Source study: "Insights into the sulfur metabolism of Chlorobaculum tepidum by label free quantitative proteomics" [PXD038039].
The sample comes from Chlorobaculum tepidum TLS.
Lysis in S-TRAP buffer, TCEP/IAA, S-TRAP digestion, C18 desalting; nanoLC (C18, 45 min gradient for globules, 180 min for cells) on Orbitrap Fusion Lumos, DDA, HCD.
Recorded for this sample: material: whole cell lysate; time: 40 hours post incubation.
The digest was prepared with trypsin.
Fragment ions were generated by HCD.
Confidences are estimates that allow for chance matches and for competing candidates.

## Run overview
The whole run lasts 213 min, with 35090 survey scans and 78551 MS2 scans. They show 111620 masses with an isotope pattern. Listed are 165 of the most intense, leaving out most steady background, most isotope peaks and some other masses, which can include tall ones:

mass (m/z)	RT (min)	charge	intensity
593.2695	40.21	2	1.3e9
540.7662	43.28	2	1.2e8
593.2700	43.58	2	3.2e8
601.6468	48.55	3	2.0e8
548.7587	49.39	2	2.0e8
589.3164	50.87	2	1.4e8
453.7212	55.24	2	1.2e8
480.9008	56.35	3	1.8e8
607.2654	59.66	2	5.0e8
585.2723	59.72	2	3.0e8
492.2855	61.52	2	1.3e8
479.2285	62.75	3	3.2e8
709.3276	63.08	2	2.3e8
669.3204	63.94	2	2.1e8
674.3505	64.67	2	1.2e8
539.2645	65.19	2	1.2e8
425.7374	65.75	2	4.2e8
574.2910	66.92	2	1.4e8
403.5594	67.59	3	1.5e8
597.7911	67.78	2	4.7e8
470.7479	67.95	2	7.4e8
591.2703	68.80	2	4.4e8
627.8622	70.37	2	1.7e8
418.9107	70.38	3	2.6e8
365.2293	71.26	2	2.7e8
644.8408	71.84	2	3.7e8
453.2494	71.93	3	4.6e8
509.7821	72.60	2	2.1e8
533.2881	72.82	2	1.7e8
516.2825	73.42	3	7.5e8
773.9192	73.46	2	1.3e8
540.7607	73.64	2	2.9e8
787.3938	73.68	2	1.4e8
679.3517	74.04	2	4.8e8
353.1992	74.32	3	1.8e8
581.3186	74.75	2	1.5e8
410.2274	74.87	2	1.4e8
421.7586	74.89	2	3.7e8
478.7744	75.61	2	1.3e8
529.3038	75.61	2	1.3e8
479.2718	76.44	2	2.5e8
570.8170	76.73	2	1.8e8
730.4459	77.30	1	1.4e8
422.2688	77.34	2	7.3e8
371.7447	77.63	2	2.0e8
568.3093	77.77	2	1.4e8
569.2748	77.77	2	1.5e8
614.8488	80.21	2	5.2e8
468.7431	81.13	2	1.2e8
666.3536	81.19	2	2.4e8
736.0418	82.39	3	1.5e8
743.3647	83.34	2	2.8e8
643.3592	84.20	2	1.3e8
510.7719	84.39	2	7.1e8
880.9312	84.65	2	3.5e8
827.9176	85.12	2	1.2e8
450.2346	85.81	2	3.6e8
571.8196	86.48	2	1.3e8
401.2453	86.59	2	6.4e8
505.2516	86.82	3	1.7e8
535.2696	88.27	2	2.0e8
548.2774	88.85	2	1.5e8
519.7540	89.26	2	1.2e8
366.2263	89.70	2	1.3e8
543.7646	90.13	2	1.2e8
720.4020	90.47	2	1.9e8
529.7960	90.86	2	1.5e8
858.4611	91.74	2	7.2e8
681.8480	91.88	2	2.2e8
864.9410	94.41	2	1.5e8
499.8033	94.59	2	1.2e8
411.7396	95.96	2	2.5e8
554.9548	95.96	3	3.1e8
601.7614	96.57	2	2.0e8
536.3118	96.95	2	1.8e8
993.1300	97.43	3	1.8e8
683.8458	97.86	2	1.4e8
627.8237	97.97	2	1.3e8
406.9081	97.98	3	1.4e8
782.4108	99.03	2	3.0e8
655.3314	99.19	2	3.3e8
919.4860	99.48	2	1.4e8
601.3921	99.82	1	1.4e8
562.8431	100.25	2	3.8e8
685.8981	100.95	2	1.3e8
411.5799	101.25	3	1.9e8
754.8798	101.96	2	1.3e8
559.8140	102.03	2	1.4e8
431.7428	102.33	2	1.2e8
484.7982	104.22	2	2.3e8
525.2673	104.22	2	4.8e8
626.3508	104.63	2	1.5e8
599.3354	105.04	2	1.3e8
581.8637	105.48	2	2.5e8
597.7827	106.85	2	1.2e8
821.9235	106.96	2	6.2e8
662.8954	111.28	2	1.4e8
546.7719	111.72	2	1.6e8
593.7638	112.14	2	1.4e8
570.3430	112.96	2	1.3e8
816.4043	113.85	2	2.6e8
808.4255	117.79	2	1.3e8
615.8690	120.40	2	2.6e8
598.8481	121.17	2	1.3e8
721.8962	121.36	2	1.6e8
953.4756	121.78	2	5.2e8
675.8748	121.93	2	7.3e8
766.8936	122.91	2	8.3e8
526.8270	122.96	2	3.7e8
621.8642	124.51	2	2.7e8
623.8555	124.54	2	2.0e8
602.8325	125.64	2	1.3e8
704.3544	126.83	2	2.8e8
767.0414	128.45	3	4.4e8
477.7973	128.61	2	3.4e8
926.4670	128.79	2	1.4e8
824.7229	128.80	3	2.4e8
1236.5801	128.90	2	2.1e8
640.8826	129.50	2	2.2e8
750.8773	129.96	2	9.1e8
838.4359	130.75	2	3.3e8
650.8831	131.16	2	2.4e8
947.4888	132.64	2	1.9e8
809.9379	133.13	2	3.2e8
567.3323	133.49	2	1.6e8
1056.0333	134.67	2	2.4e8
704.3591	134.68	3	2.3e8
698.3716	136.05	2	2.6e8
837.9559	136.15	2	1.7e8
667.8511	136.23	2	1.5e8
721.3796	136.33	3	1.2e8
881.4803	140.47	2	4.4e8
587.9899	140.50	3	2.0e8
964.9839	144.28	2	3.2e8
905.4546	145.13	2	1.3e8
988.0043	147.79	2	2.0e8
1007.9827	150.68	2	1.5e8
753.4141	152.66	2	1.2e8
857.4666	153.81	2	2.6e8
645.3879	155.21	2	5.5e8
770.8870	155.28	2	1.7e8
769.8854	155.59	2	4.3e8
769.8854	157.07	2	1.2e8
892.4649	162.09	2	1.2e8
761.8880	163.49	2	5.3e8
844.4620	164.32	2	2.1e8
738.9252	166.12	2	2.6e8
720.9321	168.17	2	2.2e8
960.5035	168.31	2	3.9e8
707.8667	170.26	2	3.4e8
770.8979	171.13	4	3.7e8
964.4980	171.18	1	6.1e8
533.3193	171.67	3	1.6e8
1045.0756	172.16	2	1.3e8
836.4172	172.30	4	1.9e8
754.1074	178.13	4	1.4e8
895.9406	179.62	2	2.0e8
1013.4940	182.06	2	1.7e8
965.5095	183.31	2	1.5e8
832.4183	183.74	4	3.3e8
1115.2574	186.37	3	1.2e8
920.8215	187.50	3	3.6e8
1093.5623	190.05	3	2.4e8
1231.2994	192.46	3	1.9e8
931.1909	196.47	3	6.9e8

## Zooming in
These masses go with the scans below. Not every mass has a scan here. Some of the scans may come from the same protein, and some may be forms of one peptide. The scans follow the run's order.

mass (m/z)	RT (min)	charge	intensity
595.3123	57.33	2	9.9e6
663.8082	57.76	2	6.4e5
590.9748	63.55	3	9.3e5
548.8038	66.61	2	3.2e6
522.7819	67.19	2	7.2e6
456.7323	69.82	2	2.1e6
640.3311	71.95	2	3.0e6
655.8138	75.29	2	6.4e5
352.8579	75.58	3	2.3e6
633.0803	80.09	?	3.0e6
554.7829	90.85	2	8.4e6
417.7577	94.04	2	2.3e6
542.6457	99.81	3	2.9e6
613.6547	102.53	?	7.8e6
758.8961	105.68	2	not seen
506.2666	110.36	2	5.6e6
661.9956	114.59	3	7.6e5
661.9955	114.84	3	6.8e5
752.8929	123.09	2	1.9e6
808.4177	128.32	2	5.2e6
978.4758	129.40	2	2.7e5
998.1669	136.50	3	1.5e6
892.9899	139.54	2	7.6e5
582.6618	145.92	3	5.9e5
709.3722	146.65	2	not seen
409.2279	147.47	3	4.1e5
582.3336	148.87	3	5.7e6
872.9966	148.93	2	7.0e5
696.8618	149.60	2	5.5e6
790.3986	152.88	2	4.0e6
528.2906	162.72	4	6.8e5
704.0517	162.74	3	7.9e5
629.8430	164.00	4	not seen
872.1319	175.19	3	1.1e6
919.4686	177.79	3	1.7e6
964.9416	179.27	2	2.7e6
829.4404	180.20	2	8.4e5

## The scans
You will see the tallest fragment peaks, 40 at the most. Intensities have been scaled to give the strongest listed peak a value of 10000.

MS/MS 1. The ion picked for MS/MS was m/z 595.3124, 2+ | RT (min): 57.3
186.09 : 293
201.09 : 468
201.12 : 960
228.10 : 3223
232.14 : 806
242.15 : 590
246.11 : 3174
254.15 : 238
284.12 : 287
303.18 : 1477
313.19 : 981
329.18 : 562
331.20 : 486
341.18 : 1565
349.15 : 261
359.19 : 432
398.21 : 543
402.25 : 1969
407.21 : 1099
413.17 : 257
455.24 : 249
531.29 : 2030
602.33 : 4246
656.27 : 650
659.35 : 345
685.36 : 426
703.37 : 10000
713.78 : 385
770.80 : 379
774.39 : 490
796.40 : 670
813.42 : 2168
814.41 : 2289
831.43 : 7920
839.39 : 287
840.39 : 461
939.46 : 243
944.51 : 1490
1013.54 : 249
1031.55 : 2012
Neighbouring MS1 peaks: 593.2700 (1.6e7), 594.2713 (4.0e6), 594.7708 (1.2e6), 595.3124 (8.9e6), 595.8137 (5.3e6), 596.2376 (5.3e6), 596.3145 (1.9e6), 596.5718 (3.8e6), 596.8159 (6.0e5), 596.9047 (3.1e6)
Interpreted peaks:
mz,ion
201.09,int(AE)
201.12,int(SL)
228.10,b3-H2O+
232.14,y2+
242.15,int(LQ)
246.11,b3+
303.18,y3+
329.18,int(SLQ)
331.20,a4+
341.18,b4-H2O+
359.19,b4+
402.25,y4+
407.21,y8-H2O++
531.29,y5+
602.33,y6+
685.36,y7-H2O+
703.37,y7+
813.42,y8-H2O+
814.41,y8-NH3+
831.43,y8+
944.51,y9+
1013.54,y10-H2O+
1031.55,y10+
Possible identities:
1) SASLQTAEVAGR 99%

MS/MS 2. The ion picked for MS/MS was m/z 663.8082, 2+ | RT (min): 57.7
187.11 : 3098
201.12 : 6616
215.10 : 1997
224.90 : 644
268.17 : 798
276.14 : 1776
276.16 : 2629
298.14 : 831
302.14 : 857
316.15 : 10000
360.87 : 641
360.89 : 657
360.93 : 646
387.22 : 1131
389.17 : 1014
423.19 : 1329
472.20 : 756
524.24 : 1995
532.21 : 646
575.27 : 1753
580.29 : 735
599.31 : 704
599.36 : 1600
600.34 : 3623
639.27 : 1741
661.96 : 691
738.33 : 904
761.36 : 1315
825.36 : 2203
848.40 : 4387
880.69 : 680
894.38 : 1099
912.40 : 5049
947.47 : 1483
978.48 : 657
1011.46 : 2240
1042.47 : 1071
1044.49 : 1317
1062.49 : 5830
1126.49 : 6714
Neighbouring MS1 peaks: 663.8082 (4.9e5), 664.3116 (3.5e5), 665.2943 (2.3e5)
Interpreted peaks:
mz,ion
187.11,int(VS)
201.12,b2+
215.10,int(VD)
276.14,int(M(ox)K)
276.16,y2+
298.14,b3-H2O+
302.14,int(DVS)
316.15,b3+
389.17,int(DVSS)
423.19,y3+
524.24,y4+
575.27,y5-CH4SO+
639.27,y5+
738.33,y6+
761.36,y7-CH4SO+
825.36,y7+
848.40,y8-CH4SO+
894.38,y8-H2O+
912.40,y8+
947.47,y9-CH4SO+
1011.46,y9+
1062.49,y10-CH4SO+
1126.49,y10+
Possible identities:
1) TVDVSSVDTM(ox)KE 99%

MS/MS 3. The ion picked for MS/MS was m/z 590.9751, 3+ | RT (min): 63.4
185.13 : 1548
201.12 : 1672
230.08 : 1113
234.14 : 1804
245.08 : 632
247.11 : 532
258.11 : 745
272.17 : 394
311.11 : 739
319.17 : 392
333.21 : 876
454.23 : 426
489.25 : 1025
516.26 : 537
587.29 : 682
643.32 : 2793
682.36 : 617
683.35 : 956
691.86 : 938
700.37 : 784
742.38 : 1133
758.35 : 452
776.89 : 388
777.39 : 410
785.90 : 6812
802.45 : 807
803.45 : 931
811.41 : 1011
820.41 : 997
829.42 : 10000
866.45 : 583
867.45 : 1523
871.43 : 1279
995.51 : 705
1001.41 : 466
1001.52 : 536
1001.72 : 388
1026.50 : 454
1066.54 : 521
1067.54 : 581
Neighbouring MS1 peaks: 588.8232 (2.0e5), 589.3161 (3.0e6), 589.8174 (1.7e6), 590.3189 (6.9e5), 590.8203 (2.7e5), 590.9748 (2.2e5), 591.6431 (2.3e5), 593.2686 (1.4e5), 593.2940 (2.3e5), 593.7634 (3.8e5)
Interpreted peaks:
mz,ion
201.12,b2+
683.35,y12-NH3++
691.86,y12++
742.38,y13++
776.89,y14-H2O++
777.39,y14-NH3++
785.90,y14++
820.41,y15-H2O++
829.42,y15++
1026.50,y9+
Possible identities:
1) ISSTSIREEAAQSHVR 90%

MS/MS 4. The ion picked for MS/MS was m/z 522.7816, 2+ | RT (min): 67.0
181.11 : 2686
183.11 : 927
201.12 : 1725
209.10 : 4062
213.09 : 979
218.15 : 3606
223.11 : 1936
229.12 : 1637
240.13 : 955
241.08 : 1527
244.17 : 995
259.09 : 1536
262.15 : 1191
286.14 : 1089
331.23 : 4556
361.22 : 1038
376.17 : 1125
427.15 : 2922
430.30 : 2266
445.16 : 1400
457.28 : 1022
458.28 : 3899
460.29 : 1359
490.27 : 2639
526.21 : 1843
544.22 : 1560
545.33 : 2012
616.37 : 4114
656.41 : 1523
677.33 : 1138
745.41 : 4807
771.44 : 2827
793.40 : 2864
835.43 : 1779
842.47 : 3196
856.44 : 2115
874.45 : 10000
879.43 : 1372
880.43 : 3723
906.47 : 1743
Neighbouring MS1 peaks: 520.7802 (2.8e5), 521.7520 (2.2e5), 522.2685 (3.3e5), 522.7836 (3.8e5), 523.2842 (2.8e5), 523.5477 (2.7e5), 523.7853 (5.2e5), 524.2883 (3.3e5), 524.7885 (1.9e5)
Interpreted peaks:
mz,ion
201.12,y2-NH3+
218.15,y2+
229.12,int(VE)
241.08,int(EE-H2O)
259.09,int(EE)
286.14,int(ADV)
331.23,y3+
430.30,y4+
445.16,int(EEAD)
545.33,y5+
616.37,y6+
745.41,y7+
856.44,y8-H2O+
874.45,y8+
880.43,b9-H2O+
Possible identities:
1) AVEEADVLAK 99%

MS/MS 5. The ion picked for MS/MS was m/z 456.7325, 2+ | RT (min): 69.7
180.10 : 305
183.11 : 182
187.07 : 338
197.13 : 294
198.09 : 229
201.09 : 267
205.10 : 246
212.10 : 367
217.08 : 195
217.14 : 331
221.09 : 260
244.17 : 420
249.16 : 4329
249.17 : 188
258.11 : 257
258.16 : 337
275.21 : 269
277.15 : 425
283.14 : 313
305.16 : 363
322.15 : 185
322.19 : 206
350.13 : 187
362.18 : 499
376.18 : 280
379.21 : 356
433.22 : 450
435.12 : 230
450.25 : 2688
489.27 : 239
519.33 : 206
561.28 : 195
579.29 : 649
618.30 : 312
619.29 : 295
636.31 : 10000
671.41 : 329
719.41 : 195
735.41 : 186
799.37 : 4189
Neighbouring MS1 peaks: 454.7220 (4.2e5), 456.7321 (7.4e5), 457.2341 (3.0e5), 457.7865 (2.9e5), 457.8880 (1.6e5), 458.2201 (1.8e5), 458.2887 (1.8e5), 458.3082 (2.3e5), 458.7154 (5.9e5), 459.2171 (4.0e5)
Interpreted peaks:
mz,ion
187.07,int(GE)
201.09,int(EA)
205.10,int(GF)
221.09,int(YG)
249.16,a2+
258.11,int(GEA)
277.15,b2+
305.16,y2-NH3+
322.19,y2+
350.13,int(YGE)
362.18,y3-NH3+
379.21,y3+
433.22,y4-NH3+
450.25,y4+
561.28,y5-H2O+
579.29,y5+
618.30,y6-H2O+
619.29,y6-NH3+
636.31,y6+
799.37,y7+
Possible identities:
1) LYGEAGFR 99%

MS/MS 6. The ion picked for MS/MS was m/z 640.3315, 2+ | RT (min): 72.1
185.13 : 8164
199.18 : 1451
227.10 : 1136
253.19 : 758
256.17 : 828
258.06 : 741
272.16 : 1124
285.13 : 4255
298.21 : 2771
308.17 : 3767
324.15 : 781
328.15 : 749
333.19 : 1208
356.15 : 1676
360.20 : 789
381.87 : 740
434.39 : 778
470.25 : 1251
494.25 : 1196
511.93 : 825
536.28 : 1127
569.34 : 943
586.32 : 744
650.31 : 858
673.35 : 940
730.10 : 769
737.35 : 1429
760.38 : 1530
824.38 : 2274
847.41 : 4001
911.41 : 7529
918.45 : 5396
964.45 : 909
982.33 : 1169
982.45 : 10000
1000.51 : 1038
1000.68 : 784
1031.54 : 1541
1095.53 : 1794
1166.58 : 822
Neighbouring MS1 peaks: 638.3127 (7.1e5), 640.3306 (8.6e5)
Interpreted peaks:
mz,ion
185.13,b2+
256.17,int(AIA)
272.16,int(IAS)
298.21,b3+
536.28,y4+
586.32,y5-CH4SO+
650.31,y5+
673.35,y6-CH4SO+
737.35,y6+
760.38,y7-CH4SO+
824.38,y7+
847.41,y8-CH4SO+
911.41,y8+
918.45,y9-CH4SO+
982.45,y9+
1031.54,y10-CH4SO+
1095.53,y10+
1166.58,y11+
Possible identities:
1) LAIASSSNM(ox)LEK 99%

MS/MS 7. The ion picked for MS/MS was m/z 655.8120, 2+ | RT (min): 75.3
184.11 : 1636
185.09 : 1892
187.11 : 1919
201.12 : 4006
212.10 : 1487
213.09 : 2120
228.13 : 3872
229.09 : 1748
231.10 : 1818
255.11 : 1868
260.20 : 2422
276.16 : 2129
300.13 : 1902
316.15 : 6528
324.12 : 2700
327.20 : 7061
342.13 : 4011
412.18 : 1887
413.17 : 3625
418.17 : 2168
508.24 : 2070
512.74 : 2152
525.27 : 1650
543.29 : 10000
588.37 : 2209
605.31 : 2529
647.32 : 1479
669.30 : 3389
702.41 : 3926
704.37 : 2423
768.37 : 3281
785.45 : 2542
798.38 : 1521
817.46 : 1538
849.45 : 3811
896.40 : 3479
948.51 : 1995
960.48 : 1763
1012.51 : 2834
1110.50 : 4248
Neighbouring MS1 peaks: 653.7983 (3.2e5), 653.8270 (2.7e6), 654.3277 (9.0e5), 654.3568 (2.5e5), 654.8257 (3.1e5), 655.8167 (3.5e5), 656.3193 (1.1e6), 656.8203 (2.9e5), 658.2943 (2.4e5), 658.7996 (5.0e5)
Against scan 2, the neutral mass is about 15.99 Da lighter. Shared peaks include that scan's b2+, b3+ and y2+. Shifted by that mass: scan 2's y4+ to 508.24, y8+ to 896.40, y10+ to 1110.50.
Interpreted peaks:
mz,ion
201.12,b2+
276.16,y2+
316.15,b3+
508.24,y4+
896.40,y8+
1110.50,y10+
Possible identities:
1) TVDVSSVDTMKE 90%
Probable co-eluting peptide: AGGNYM(ox)NSQLIK, charge 2, m/z 656.32; its peaks: y2+ 260.20, b4+ 300.13, y5+ 588.37, y6+ 702.41, y7+ 849.45, y8+ 1012.51

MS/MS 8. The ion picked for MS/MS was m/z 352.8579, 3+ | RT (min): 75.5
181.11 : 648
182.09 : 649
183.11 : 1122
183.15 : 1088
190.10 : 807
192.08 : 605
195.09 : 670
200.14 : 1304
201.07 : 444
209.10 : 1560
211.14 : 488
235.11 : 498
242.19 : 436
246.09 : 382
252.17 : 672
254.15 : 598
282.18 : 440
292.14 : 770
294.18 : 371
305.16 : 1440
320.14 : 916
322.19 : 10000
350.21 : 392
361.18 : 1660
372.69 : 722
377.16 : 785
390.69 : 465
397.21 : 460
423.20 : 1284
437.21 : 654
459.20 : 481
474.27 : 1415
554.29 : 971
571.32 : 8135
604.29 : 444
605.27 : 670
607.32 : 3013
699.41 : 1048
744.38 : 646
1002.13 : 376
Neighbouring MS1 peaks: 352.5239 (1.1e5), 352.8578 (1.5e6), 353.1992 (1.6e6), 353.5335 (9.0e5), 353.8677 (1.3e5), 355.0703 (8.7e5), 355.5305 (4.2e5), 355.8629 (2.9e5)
Interpreted peaks:
mz,ion
305.16,y2-NH3+
322.19,y2+
372.69,y6++
423.20,int(HGID)
437.21,y3+
607.32,y5+
744.38,y6+
Possible identities:
1) LQAHGIDFR 99%
Probable co-eluting peptide: MNLKPLADR, charge 3, m/z 353.20; its peaks: b2+ 246.09, y3+ 361.18, y4+ 474.27, y5+ 571.32, y6+ 699.41

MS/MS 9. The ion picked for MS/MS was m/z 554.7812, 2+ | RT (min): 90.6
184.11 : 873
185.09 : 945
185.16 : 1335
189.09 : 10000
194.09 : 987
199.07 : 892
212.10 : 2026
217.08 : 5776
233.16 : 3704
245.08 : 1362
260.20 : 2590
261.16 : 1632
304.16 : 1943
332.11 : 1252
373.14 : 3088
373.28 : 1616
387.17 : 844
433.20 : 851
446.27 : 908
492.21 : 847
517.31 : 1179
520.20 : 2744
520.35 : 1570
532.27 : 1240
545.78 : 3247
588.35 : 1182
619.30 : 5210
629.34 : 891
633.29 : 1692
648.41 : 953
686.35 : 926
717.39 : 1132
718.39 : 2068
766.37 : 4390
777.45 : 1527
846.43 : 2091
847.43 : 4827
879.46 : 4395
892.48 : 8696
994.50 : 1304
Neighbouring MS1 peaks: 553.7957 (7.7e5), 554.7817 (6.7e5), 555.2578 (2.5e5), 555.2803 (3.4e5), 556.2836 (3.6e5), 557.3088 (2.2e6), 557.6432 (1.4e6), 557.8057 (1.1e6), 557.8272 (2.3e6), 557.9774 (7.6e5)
Interpreted peaks:
mz,ion
189.09,a2+
199.07,b2-H2O+
217.08,b2+
233.16,int(FL-CO)
245.08,int(ED)
260.20,y2+
261.16,int(FL)
332.11,b3+
373.14,int(DEQ)
373.28,y3+
520.20,int(DEQF)
520.35,y4+
648.41,y5+
777.45,y6+
892.48,y7+
Possible identities:
1) SEDEQFLLK 99%
Probable co-eluting peptide: QTLFSVEER, charge 2, m/z 554.78; its peaks: y2+ 304.16, y3+ 433.20, y4+ 532.27, y5+ 619.30, y6+ 766.37, y7+ 879.46

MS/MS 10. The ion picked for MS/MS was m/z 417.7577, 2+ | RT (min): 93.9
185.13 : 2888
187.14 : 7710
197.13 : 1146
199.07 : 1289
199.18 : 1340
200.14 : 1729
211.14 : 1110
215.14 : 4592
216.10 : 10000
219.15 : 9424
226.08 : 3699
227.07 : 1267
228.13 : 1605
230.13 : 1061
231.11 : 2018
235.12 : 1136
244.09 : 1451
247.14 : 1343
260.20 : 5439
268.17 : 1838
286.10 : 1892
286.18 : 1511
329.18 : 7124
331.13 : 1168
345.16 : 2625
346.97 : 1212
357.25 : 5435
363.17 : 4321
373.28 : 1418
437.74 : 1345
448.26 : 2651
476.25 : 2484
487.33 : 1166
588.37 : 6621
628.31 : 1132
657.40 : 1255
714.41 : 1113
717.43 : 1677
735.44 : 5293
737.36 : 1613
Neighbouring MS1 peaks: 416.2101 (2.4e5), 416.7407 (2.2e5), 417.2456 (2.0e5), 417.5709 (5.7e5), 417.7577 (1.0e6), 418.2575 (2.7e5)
Interpreted peaks:
mz,ion
219.15,a2+
247.14,b2+
260.20,y2+
286.18,y5-NH3++
329.18,int(TNI)
345.16,int(FTN-H2O)
363.17,int(FTN)
373.28,y3+
476.25,int(FTNI)
487.33,y4+
588.37,y5+
717.43,y6-H2O+
735.44,y6+
Possible identities:
1) VFTNIIK 99%

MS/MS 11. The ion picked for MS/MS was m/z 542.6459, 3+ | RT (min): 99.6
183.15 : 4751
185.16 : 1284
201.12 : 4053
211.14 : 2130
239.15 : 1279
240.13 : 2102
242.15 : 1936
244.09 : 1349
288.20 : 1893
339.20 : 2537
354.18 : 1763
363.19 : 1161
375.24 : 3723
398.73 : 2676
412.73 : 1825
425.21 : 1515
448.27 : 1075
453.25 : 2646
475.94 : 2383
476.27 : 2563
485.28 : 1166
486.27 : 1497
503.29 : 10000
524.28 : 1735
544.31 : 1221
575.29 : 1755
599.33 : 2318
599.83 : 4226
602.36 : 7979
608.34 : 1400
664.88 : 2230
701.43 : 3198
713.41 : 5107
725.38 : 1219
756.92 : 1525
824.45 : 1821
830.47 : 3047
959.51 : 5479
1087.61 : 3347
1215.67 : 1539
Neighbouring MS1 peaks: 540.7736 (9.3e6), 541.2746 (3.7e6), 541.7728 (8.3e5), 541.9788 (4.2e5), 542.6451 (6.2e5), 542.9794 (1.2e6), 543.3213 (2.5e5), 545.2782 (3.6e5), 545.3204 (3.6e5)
Interpreted peaks:
mz,ion
183.15,int(PL-CO)
201.12,b2+
211.14,int(PL)
242.15,int(LQ)
288.20,y2+
339.20,int(PLQ)
375.24,y3+
398.73,b7++
475.94,y12+++
476.27,y12+++ isotope
485.28,y4-H2O+
486.27,y4-NH3+
503.29,y4+
544.31,y9++
599.33,y10-H2O++
599.83,y10-NH3++
602.36,y5+
608.34,y10++
664.88,y11++
701.43,y6+
713.41,y12++
725.38,int(PLQKEE)
756.92,y13++
830.47,y7+
959.51,y8+
1087.61,y9+
1215.67,y10+
Possible identities:
1) LSPLQKEEVVQSLR 99%

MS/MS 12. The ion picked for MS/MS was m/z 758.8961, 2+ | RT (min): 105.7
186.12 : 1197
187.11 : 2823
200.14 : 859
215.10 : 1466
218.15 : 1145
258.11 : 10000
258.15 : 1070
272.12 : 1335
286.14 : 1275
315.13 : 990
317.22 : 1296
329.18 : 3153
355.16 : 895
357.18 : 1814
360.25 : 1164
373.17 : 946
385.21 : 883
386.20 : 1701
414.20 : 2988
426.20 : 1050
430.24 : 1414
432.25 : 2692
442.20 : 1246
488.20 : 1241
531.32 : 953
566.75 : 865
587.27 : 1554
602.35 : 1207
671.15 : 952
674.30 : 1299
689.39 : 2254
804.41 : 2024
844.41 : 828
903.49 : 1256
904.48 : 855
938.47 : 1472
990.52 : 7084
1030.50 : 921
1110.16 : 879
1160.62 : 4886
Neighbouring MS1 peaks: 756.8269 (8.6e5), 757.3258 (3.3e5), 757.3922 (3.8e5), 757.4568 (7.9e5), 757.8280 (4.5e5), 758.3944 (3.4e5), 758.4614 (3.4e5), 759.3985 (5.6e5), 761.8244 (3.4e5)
Interpreted peaks:
mz,ion
187.11,int(SV)
200.14,y2-H2O+
215.10,int(DV)
218.15,y2+
258.11,b3+
258.15,int(GIS)
272.12,int(DVG)
286.14,int(ADV)
317.22,y3+
329.18,a4+
357.18,b4+
373.17,int(VDSA)
385.21,int(DVGI)
386.20,a5+
414.20,b5+
432.25,y4+
531.32,y5+
602.35,y6+
689.39,y7+
804.41,y8+
903.49,y9+
990.52,y10+
1160.62,y12+
Possible identities:
1) AADVGISVDSAVDVAK 99%

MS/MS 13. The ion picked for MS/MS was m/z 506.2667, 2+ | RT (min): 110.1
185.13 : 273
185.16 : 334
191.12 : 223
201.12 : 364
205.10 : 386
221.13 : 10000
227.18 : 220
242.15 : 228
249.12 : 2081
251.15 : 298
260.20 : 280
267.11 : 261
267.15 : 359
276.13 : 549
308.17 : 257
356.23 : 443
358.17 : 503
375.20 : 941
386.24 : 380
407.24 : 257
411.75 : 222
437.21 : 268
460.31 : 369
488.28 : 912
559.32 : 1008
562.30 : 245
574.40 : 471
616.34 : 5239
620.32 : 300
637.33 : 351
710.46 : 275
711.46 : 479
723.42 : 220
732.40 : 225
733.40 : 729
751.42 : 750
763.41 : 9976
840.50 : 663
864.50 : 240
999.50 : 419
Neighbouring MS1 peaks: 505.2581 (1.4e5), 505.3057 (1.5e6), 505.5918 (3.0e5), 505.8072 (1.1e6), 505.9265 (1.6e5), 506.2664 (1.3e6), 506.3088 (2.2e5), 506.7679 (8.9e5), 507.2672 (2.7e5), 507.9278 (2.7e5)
Interpreted peaks:
mz,ion
185.13,int(AI)
205.10,int(FG)
221.13,a2+
242.15,int(GAI)
249.12,b2+
276.13,int(FGA)
358.17,y3-NH3+
375.20,y3+
488.28,y4+
559.32,y5+
616.34,y6+
637.33,b6+
763.41,y7+
Possible identities:
1) TFFGAIAER 99%

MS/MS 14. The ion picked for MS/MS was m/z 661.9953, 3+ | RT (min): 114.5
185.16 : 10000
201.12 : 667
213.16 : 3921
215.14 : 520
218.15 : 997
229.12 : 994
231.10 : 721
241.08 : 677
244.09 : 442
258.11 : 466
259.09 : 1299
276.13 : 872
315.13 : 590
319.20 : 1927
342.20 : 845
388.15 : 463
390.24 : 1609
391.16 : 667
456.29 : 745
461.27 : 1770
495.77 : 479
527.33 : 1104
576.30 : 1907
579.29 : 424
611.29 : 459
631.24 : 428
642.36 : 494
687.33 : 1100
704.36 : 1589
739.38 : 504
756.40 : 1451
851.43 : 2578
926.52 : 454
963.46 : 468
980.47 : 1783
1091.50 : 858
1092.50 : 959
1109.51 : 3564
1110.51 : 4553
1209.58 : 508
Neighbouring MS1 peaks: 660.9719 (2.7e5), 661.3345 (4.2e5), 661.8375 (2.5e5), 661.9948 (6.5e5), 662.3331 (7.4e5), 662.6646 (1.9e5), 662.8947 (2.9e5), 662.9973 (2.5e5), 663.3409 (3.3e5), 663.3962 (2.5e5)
Interpreted peaks:
mz,ion
456.29,y4+
527.33,y5+
642.36,y6+
739.38,b7+
756.40,y7+
926.52,y9+
Possible identities:
1) QGHVIGFM(ox)GDGINDAPALR 90%

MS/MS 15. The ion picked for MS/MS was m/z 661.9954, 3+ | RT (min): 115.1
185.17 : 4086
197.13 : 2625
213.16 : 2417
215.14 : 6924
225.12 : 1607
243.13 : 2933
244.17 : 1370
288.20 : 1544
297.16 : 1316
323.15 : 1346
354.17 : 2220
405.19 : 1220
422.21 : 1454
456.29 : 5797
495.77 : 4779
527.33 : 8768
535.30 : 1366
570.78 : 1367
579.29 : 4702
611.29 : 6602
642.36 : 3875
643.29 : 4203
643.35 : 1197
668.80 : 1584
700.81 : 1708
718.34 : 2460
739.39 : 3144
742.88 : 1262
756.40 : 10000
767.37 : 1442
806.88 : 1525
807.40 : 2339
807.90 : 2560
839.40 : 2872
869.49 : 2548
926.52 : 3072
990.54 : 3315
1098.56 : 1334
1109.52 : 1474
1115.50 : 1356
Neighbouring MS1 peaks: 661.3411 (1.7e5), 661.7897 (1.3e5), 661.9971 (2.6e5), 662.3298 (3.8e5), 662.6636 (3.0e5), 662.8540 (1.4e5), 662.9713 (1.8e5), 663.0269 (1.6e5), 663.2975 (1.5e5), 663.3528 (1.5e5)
Same precursor as scan 14. The peaks in common include scan 14's b7+, y4+, y5+, y6+ and y7+.
Interpreted peaks:
mz,ion
288.20,y2+
323.15,b3+
405.19,b4-NH3+
422.21,b4+
456.29,y4+
527.33,y5+
535.30,b5+
642.36,y6+
739.39,b7+
756.40,y7+
869.49,y8+
1098.56,y11+
1115.50,b11+
Possible identities:
1) QGHVIGFM(ox)GDGINDAPALR 99%

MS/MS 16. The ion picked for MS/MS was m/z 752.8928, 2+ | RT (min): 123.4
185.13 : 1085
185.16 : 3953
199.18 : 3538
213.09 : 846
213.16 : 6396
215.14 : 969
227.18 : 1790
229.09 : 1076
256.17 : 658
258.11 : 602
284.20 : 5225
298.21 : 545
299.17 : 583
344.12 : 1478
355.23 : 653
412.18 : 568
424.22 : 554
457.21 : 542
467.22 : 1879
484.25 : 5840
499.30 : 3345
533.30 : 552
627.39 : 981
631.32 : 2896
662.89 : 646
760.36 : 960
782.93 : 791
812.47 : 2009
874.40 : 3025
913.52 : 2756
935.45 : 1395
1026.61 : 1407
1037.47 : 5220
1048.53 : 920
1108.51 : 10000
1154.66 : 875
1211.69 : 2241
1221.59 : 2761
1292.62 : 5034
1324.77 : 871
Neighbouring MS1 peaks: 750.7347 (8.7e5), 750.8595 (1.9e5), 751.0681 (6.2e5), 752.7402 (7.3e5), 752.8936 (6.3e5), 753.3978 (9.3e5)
Interpreted peaks:
mz,ion
185.13,int(LA)
185.16,a2+
213.09,int(PD)
213.16,b2+
256.17,int(AIA)
284.20,b3+
298.21,int(LAI)
457.21,int(FPPD)
467.22,y4-NH3+
484.25,y4+
631.32,y5+
760.36,y6+
874.40,y7+
1037.47,y8+
1108.51,y9+
1221.59,y10+
1292.62,y11+
Possible identities:
1) VLAIAYNEFPPDR 99%
Probable co-eluting peptide: LLETAM(ox)QELGQITGQKPQVR, charge 3, m/z 752.74; its peaks: b2+ 227.18, y4+ 499.30, y5+ 627.39, y7+ 812.47, y8+ 913.52, y9+ 1026.61, y10+ 1154.66, y11+ 1211.69, y12+ 1324.77

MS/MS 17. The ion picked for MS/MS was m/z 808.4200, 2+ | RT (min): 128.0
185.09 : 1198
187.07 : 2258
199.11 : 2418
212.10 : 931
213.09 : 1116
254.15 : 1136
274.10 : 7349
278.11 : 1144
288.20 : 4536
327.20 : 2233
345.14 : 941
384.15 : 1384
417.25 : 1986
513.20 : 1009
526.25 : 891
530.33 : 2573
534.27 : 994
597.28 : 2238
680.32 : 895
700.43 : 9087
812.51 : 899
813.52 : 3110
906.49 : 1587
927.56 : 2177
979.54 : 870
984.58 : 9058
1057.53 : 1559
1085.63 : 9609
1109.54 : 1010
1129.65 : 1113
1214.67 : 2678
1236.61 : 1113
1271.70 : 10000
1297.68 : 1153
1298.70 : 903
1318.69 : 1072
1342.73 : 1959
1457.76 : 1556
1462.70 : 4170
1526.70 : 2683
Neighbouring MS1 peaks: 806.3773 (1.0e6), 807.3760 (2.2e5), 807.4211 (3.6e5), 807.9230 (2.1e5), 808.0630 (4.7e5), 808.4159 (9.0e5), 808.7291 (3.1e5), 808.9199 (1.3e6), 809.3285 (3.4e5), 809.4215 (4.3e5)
Interpreted peaks:
mz,ion
187.07,int(AD)
274.10,b3+
288.20,y2+
345.14,b4+
384.15,b5-H2O+
417.25,y3+
513.20,b6-H2O+
530.33,y4+
700.43,y6+
813.52,y7+
927.56,y8+
984.58,y9+
1085.63,y10+
1214.67,y11+
1271.70,y12+
1342.73,y13+
1457.76,y14+
Possible identities:
1) SADAGETGNLGILELR 99%
Probable co-eluting peptide: GGPSTGLPTKPEQSDLLM(ox)AMYGR, charge 3, m/z 808.06; its peaks: b3+ 212.10, y4+ 526.25, y5+ 597.28, y13+ 1526.70

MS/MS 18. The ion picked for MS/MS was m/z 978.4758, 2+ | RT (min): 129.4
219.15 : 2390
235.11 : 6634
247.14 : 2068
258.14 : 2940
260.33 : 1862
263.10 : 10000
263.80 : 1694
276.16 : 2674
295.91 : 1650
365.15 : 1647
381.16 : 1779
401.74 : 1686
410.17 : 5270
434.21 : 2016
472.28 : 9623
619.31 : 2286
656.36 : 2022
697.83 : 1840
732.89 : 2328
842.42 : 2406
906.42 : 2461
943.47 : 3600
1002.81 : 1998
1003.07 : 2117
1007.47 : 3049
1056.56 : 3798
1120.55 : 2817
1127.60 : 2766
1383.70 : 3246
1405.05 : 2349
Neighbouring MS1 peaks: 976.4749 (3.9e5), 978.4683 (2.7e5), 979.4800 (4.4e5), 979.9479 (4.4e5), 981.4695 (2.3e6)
Interpreted peaks:
mz,ion
219.15,int(FV-CO)
235.11,a2+
247.14,int(FV)
258.14,y2-H2O+
263.10,b2+
276.16,y2+
410.17,b3+
472.28,y4+
619.31,y5+
656.36,y6-CH4SO+
842.42,y8-CH4SO+
906.42,y8+
943.47,y9-CH4SO+
1007.47,y9+
1056.56,y10-CH4SO+
1120.55,y10+
1383.70,y14-CH4SO+
Possible identities:
1) DFFVGQAALTGETM(ox)PVEK 90%

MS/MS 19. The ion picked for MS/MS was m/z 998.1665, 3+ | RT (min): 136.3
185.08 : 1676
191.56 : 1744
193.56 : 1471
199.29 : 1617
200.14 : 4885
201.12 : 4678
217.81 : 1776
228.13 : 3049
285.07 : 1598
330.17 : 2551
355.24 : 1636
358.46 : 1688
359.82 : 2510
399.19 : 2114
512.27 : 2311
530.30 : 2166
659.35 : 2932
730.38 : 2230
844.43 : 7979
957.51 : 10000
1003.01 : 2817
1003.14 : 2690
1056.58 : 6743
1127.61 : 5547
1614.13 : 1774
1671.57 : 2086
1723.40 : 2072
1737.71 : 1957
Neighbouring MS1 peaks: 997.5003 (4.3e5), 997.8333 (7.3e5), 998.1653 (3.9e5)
Interpreted peaks: -
Possible identities: no reliable match

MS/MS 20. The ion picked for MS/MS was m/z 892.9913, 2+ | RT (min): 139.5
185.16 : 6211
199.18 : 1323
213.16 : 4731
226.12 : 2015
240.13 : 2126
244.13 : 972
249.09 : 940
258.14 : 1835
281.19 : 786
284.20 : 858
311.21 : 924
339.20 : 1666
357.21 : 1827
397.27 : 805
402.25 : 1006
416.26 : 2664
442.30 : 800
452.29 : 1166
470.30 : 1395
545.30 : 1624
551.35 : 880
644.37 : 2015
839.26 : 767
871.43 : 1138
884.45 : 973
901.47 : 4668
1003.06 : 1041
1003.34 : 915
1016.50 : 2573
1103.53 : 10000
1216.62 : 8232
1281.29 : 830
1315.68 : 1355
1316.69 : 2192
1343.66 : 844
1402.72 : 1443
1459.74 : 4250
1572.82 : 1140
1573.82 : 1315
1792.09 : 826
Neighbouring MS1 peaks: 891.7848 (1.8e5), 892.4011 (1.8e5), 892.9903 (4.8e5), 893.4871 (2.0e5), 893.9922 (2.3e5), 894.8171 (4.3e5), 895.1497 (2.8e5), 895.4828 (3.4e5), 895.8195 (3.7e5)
Interpreted peaks:
mz,ion
185.16,a2+
213.16,b2+
226.12,int(GSV-H2O)
240.13,int(IGS-H2O)
244.13,int(GSV)
258.14,int(IGS)
357.21,int(VIGS)
416.26,y4+
442.30,a5+
452.29,b5-H2O+
470.30,b5+
545.30,y5+
551.35,b6-H2O+
644.37,y6+
884.45,y8-NH3+
901.47,y8+
1016.50,y9+
1103.53,y10+
1216.62,y11+
1315.68,y12+
1402.72,y13+
1459.74,y14+
1572.82,y15+
1573.82,y15+ isotope
Possible identities:
1) LVIGSVLSDQEVEAAVR 99%

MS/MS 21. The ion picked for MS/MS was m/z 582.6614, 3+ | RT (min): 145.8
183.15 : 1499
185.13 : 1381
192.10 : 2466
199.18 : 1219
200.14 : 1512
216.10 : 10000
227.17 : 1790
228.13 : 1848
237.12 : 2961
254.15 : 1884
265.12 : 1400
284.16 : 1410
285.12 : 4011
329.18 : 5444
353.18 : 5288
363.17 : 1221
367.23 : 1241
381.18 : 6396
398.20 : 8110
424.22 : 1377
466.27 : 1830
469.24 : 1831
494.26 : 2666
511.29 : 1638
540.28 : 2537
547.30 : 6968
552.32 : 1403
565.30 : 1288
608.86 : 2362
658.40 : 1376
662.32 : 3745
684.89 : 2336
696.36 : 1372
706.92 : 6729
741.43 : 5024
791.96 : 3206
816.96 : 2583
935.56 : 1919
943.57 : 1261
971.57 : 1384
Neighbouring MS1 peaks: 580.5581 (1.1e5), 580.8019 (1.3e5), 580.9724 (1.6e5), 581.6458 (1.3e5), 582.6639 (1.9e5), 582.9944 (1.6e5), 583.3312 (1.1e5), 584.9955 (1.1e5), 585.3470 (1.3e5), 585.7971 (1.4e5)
Interpreted peaks:
mz,ion
228.13,int(GGL)
237.12,a2+
265.12,b2+
547.30,y5+
662.32,y6+
684.89,y13++
741.43,y14++
791.96,y15++
943.57,a9+
971.57,b9+
Possible identities:
1) YTILRPGGLLN(deam)GPAFR 90%

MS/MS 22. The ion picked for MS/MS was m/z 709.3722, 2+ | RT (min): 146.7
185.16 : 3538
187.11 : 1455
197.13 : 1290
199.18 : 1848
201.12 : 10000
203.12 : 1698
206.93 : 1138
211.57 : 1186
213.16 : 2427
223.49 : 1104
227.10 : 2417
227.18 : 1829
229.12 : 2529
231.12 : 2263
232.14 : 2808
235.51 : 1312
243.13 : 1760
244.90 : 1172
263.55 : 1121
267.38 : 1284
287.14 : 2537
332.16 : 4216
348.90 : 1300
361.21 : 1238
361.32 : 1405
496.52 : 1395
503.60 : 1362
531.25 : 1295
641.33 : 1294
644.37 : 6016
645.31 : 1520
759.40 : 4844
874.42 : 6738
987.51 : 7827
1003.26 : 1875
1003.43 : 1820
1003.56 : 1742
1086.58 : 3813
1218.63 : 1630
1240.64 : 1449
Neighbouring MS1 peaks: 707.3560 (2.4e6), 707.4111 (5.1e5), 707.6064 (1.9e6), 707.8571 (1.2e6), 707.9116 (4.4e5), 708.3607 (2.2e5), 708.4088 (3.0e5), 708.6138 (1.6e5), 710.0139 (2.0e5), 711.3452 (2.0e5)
Interpreted peaks:
mz,ion
185.16,int(VL-CO)
199.18,int(IL-CO)
201.12,b2+
203.12,int(MV-CO)
213.16,int(VL)
227.18,int(IL)
229.12,int(LD)
231.12,int(MV)
232.14,y2+
243.13,int(LE)
332.16,b3+
641.33,b6-H2O+
644.37,y6+
759.40,y7+
874.42,y8+
987.51,y9+
1086.58,y10+
Possible identities:
1) SLMVLDDGILEGR 99%

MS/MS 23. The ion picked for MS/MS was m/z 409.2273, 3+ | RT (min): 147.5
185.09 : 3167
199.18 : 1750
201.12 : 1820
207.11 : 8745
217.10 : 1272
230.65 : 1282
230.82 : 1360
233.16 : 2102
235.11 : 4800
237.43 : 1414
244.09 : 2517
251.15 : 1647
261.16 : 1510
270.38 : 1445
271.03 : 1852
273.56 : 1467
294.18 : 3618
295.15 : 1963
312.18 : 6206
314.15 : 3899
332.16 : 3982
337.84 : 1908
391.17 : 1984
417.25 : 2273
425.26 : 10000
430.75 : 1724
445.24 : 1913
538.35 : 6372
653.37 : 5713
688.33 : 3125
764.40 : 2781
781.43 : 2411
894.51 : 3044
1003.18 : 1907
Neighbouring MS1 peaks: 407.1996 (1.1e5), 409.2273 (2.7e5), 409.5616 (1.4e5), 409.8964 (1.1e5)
Interpreted peaks:
mz,ion
185.09,b2+
207.11,int(SF-CO)
217.10,int(SF-H2O)
233.16,int(FL-CO)
235.11,int(SF)
244.09,int(QD)
251.15,int(LH)
261.16,int(FL)
295.15,y2-NH3+
312.18,y2+
314.15,b3-H2O+
332.16,b3+
417.25,a4+
425.26,y3+
445.24,b4+
538.35,y4+
653.37,y5+
688.33,b6+
764.40,y6-NH3+
781.43,y6+
894.51,y7+
Possible identities:
1) PSFLQDILHR 99%

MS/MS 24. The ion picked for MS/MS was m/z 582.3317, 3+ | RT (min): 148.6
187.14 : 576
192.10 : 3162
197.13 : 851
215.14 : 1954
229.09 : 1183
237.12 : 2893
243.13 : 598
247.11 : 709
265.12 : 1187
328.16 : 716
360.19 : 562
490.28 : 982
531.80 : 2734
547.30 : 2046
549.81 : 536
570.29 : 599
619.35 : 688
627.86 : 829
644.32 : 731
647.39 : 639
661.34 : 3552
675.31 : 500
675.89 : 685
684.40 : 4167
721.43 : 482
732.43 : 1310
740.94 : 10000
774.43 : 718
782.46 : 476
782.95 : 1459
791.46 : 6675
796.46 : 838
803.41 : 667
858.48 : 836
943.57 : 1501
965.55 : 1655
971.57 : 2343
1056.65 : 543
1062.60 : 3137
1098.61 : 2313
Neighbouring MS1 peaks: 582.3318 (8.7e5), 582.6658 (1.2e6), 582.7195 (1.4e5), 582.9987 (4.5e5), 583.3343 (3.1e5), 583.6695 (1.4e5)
Relative to scan 21, this peptide measures about 0.99 Da lighter. Recurring here: scan 21's b2+, b9+ and y5+. Shifted by that mass, divided by the ion's charge: that scan's y6+ to 661.34, y13++ to 684.40, y14++ to 740.94, y15++ to 791.46.
Interpreted peaks:
mz,ion
187.14,int(TI-CO)
197.13,int(TI-H2O)
215.14,int(TI)
237.12,a2+
247.11,b2-H2O+
265.12,b2+
360.19,b3-H2O+
490.28,y4+
547.30,y5+
549.81,y11++
627.86,y12++
644.32,y6-NH3+
647.39,b5+
661.34,y6+
675.89,y13-NH3++
684.40,y13++
732.43,y14-NH3++
740.94,y14++
774.43,y7+
782.46,y15-H2O++
782.95,y15-NH3++
791.46,y15++
858.48,b8+
943.57,a9+
971.57,b9+
1098.61,y11+
Possible identities:
1) YTILRPGGLLNGPAFR 99%
Probable co-eluting peptide: ELVNNLPPFFADKIK, charge 3, m/z 582.33; its peaks: b2+ 243.13, b5+ 570.29, y6+ 721.43, y8+ 965.55, y9+ 1062.60

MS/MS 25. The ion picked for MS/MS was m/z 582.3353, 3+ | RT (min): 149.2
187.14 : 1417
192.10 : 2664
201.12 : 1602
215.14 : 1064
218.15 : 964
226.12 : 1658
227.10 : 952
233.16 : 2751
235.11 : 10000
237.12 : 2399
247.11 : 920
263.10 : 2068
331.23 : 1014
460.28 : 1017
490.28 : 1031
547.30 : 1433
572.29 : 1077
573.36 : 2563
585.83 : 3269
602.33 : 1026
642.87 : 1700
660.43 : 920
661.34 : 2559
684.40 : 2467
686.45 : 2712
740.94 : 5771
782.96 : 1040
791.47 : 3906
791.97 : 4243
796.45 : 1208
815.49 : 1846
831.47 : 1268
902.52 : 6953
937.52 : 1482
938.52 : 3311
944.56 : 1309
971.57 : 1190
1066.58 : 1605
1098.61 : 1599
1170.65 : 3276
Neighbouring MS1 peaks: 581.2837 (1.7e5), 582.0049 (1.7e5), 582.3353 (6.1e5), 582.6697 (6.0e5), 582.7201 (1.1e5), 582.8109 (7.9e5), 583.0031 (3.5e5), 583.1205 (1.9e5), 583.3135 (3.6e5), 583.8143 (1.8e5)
Same precursor as scan 24. The peaks in common include that scan's b9+, y4+, y5+, y6+, y11+, y13++, y14++ and y15++.
Interpreted peaks:
mz,ion
226.12,int(GPA)
237.12,a2+
247.11,b2-H2O+
490.28,y4+
547.30,y5+
661.34,y6+
684.40,y13++
740.94,y14++
782.96,y15-NH3++
791.47,y15++
791.97,y15++ isotope
971.57,b9+
1098.61,y11+
Possible identities:
1) YTILRPGGLLNGPAFR 99%
Probable co-eluting peptide: LFTVLPELTKEQLGR, charge 3, m/z 582.00; its peaks: y5+ 602.33, y7+ 831.47, y8+ 944.56, y10+ 1170.65

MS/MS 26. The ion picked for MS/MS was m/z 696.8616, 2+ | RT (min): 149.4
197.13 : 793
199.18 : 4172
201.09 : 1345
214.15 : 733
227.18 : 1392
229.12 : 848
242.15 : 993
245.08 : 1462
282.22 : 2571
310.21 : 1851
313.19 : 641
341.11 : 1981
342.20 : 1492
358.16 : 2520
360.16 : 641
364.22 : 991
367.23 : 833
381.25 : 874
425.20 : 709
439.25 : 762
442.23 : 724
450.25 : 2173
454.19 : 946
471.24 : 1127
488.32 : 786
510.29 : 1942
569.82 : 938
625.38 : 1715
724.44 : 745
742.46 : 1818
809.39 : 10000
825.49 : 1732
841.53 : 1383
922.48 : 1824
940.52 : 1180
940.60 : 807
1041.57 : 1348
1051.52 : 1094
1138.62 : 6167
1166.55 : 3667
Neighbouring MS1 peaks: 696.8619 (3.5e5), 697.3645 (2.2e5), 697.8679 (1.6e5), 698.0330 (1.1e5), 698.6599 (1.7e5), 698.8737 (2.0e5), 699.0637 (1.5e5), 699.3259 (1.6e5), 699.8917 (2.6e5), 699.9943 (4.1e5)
Interpreted peaks:
mz,ion
199.18,a2+
227.18,b2+
342.20,b3+
358.16,int(IDE)
360.16,int(PFD)
450.25,y3+
471.24,b4+
809.39,y6+
922.48,y7+
1051.52,y8+
1166.55,y9+
Possible identities:
1) LIDELPFDFQR 99%

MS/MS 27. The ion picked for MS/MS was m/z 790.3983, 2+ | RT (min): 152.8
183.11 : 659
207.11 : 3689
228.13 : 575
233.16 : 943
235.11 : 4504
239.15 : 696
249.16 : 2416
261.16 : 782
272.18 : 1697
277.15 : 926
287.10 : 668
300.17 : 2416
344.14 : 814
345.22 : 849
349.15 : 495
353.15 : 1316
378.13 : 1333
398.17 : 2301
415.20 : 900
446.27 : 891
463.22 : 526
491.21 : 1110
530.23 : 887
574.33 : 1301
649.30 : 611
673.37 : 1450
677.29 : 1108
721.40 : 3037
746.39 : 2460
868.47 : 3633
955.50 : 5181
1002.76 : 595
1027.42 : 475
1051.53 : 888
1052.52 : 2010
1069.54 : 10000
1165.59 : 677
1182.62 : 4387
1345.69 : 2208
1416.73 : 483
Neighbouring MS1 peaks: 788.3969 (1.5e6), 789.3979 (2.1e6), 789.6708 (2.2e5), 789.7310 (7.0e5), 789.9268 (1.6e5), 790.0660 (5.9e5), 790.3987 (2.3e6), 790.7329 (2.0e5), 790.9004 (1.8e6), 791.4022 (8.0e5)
Interpreted peaks:
mz,ion
207.11,a2+
228.13,int(LN)
235.11,b2+
249.16,int(YL-CO)
277.15,int(YL)
345.22,y3+
349.15,int(NSF)
398.17,b3+
446.27,y4+
574.33,y5+
721.40,y6+
868.47,y7+
955.50,y8+
1051.53,y9-H2O+
1052.52,y9-NH3+
1069.54,y9+
1165.59,y10-NH3+
1182.62,y10+
1345.69,y11+
1416.73,y12+
Possible identities:
1) YAYLNSFFQTGLR 99%

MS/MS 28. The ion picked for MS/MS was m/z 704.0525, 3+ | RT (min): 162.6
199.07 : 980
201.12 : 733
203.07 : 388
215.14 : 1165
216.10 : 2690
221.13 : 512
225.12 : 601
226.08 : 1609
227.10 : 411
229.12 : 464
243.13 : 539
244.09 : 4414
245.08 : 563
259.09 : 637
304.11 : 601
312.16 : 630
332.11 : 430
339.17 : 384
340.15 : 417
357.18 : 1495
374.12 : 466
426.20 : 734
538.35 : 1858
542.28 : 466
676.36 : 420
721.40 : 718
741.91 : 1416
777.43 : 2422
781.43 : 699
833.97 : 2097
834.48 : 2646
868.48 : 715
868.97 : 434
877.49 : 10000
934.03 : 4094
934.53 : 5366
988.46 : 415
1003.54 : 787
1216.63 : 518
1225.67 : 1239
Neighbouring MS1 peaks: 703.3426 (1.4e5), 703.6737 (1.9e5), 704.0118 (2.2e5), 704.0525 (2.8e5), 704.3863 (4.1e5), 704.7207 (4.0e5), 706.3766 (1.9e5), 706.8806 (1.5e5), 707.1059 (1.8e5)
Relative to scan 23, this peptide measures about 884.48 Da heavier. Shared peaks include scan 23's y4+ and y6+. Shifted by that mass: scan 23's b3+ to 1216.63 (b11+ here).
Interpreted peaks:
mz,ion
201.12,int(IS)
215.14,int(EI-CO)
216.10,a2+
225.12,int(EI-H2O)
226.08,b2-H2O+
229.12,int(DI)
243.13,int(EI)
244.09,b2+
339.17,b3-H2O+
340.15,b3-NH3+
357.18,b3+
426.20,b4-H2O+
538.35,y4+
741.91,y12++
777.43,y13++
781.43,y6+
833.97,y14++
834.48,y14++ isotope
868.48,y15-H2O++
868.97,y15-NH3++
877.49,y15++
934.03,y16++
934.53,y16++ isotope
1216.63,b11+
1225.67,y10+
Possible identities:
1) NEISLATRPSFLQDILHR 99%

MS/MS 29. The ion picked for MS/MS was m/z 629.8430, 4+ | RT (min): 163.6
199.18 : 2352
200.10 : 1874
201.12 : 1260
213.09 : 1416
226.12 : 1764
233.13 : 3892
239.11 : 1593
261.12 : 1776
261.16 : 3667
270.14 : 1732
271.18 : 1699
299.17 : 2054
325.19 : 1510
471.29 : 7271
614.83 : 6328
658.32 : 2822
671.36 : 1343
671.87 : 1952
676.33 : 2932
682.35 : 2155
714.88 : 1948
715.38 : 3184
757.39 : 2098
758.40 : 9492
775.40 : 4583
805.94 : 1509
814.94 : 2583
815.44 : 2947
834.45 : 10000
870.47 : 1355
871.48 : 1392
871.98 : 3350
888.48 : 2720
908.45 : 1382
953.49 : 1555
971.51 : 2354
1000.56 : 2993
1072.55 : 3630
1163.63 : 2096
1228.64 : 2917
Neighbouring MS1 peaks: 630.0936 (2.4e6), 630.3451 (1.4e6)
Interpreted peaks:
mz,ion
200.10,b3+
201.12,int(IS)
239.11,int(TH)
261.16,y2+
271.18,a4+
299.17,b4+
325.19,int(PLN)
471.29,y4+
614.83,y11++
658.32,b7-H2O+
671.36,y12++
671.87,y12++ isotope
676.33,b7+
714.88,y13++
715.38,y13++ isotope
757.39,b8-H2O+
758.40,y14++
775.40,b8+
805.94,y15-H2O++
814.94,y15++
815.44,y15++ isotope
834.45,y7+
870.47,b9-H2O+
871.48,y16++
888.48,b9+
953.49,y8-H2O+
971.51,y8+
1072.55,y9+
1228.64,y11+
Possible identities:
1) AAGVETFVLISSLGVTHPEHPLNK 99%

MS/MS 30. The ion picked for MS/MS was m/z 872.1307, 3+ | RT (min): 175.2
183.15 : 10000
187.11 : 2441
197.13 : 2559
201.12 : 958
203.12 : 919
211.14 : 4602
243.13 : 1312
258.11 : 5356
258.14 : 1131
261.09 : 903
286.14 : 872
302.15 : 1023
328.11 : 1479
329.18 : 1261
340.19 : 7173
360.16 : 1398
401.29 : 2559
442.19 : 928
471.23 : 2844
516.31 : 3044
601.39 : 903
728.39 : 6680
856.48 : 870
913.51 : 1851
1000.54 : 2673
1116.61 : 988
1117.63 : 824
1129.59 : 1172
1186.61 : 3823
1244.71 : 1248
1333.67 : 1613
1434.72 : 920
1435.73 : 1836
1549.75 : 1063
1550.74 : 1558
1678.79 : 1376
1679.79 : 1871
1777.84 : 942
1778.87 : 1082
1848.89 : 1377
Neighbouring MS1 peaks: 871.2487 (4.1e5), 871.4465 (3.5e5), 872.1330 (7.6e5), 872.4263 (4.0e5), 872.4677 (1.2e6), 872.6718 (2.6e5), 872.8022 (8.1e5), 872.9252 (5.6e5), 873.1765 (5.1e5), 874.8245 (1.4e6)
Interpreted peaks:
mz,ion
258.11,b3+
258.14,y2-H2O+
601.39,y5+
1116.61,y10+
1244.71,y11+
Possible identities:
1) AADVGISVDSAVDVAKESADIVLLEK 60%

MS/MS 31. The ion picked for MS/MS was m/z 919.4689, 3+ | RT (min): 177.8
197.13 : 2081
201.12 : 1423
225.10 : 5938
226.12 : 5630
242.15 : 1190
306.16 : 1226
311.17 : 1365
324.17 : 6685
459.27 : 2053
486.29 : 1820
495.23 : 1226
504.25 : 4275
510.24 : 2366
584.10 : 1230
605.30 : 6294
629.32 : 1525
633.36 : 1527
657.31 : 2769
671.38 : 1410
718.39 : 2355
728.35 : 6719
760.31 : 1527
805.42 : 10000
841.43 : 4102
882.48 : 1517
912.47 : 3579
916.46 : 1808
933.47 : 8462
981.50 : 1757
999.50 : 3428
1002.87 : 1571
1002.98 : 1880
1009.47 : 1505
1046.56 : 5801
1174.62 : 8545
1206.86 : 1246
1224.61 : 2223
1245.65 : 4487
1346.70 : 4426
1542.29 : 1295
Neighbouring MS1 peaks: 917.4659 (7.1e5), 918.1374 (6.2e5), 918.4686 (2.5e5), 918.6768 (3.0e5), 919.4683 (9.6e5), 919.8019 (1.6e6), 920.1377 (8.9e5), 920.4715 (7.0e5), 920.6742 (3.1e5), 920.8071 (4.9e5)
Interpreted peaks:
mz,ion
201.12,int(SI)
225.10,b2+
226.12,int(PQ)
242.15,int(LQ)
306.16,b3-H2O+
324.17,b3+
504.25,y4+
510.24,b4+
605.30,y5+
629.32,a5+
657.31,b5+
718.39,y6+
728.35,b6+
805.42,y7+
841.43,b7+
912.47,b8+
933.47,y8+
981.50,b9-H2O+
999.50,b9+
1046.56,y9+
1174.62,y11+
1224.61,b11+
1245.65,y12+
1346.70,y13+
Possible identities:
1) SHVWFALASPQWTAGALQSITSQNR 99%

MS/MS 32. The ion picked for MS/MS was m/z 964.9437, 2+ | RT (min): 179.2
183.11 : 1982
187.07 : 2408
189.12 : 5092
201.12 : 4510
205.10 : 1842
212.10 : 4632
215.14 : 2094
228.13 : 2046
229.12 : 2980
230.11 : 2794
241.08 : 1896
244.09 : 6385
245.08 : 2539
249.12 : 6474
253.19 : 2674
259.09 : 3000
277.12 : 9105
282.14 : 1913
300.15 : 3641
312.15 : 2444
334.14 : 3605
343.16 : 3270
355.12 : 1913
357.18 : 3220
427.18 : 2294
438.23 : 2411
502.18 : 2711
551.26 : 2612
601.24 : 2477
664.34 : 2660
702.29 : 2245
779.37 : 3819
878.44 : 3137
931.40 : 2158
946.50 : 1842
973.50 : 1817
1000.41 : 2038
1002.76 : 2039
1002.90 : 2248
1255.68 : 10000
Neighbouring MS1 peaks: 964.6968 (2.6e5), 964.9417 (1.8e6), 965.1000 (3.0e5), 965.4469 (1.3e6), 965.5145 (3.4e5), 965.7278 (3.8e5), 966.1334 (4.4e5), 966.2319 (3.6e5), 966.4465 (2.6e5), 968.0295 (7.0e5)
Interpreted peaks:
mz,ion
189.12,y2+
244.09,b3+
300.15,y3-H2O+
334.14,int(EGF)
355.12,b4-H2O+
502.18,b5+
601.24,b6+
702.29,b7+
931.40,b9+
1000.41,b10-H2O+
Possible identities:
1) AGDEEVTQTSLEGFFEGL 90%

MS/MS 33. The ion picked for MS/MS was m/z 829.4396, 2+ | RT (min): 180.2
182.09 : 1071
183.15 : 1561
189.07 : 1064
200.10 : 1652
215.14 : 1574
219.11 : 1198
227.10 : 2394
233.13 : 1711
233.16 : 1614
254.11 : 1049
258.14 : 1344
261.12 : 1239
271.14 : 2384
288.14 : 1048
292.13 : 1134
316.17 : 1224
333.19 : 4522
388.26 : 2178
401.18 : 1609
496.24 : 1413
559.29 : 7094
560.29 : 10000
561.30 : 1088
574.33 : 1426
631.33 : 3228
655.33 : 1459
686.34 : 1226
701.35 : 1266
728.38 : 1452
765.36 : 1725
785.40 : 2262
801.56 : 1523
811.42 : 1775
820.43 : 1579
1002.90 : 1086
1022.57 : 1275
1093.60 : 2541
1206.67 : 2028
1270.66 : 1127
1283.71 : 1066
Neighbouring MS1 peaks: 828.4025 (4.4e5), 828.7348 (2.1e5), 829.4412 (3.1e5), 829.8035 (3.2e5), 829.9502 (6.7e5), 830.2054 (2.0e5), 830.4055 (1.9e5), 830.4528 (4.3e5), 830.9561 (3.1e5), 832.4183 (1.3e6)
Interpreted peaks:
mz,ion
182.09,b2-H2O+
200.10,b2+
254.11,b3-NH3+
271.14,b3+
388.26,y4+
401.18,b4-NH3+
574.33,y5+
820.43,prec-H2O++
1022.57,y9+
1093.60,y10+
Possible identities:
1) QAAFFASTFLWGAIK 90%

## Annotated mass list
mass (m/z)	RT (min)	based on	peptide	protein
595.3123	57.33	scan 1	SASLQTAEVAGR	DUF3352 domain-containing protein (Q8KC16)
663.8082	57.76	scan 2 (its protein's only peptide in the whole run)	TVDVSSVDTM(ox)KE	nuoK (rests on one peptide)
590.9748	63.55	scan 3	ISSTSIREEAAQSHVR	mgt
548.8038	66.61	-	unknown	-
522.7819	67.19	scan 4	AVEEADVLAK	mgt
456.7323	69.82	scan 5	LYGEAGFR	NAD(P)-binding domain-containing protein (Q8KDH4)
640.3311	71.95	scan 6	LAIASSSNM(ox)LEK	DUF3352 domain-containing protein (Q8KC16)
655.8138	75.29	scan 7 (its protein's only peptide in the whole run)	TVDVSSVDTMKE	nuoK (rests on one peptide)
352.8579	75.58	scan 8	LQAHGIDFR	NAD(P)-binding domain-containing protein (Q8KDH4)
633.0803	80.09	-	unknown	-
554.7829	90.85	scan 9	SEDEQFLLK	mgt
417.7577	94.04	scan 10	VFTNIIK	mgt
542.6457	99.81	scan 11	LSPLQKEEVVQSLR	mgt
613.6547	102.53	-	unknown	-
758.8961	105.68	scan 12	AADVGISVDSAVDVAK	mgt
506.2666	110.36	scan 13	TFFGAIAER	mgt
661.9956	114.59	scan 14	QGHVIGFM(ox)GDGINDAPALR	mgt
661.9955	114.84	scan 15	QGHVIGFM(ox)GDGINDAPALR	mgt
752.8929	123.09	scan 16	VLAIAYNEFPPDR	mgt
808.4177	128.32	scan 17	SADAGETGNLGILELR	mgt
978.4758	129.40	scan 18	DFFVGQAALTGETM(ox)PVEK	mgt
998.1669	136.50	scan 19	unknown	-
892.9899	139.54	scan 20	LVIGSVLSDQEVEAAVR	NAD(P)-binding domain-containing protein (Q8KDH4)
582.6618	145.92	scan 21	YTILRPGGLLN(deam)GPAFR	NAD(P)-binding domain-containing protein (Q8KDH4)
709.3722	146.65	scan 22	SLMVLDDGILEGR	mgt
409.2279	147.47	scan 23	PSFLQDILHR	mgt
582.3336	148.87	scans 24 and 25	YTILRPGGLLNGPAFR	NAD(P)-binding domain-containing protein (Q8KDH4)
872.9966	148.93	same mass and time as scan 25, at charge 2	YTILRPGGLLNGPAFR	NAD(P)-binding domain-containing protein (Q8KDH4)
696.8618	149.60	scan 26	LIDELPFDFQR	mgt
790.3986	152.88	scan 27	YAYLNSFFQTGLR	mgt
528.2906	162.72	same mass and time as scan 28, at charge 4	NEISLATRPSFLQDILHR	mgt
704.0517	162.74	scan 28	NEISLATRPSFLQDILHR	mgt
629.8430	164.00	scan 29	AAGVETFVLISSLGVTHPEHPLNK	NAD(P)-binding domain-containing protein (Q8KDH4)
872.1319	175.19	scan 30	AADVGISVDSAVDVAKESADIVLLEK (uncertain)	mgt, if the peptide is right
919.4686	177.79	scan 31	SHVWFALASPQWTAGALQSITSQNR	DUF3352 domain-containing protein (Q8KC16)
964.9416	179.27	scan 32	AGDEEVTQTSLEGFFEGL	NAD(P)-binding domain-containing protein (Q8KDH4)
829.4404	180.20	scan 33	QAAFFASTFLWGAIK	DUF3352 domain-containing protein (Q8KC16)

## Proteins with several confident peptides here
- Scans 1, 6, 31 and 33: 4 peptides of DUF3352 domain-containing protein (CT1613, Q8KC16). These scans cover residues 169-180, 199-210, 236-260 and 297-311 of its 358 residues.
- Scans 3, 4, 9, 10, 11, 12, 13, 14, 15, 16, 17, 18, 22, 23, 26, 27 and 28: 16 peptides of Magnesium-transporting ATPase, P-type 1 (mgt, Q8KEQ5). These scans cover residues 9-33, 68-85, 187-220, 245-253, 384-396, 417-427, 489-501, 584-607, 609-643, 654-666 and 668-674 of its 886 residues. Scan 30 may belong here too.
- Scans 5, 8, 20, 21, 24, 25, 29 and 32: 6 peptides of NAD(P)-binding domain-containing protein (CT1076, Q8KDH4). These scans cover residues 26-34, 55-71, 109-132, 150-173 and 216-233 of its 233 residues.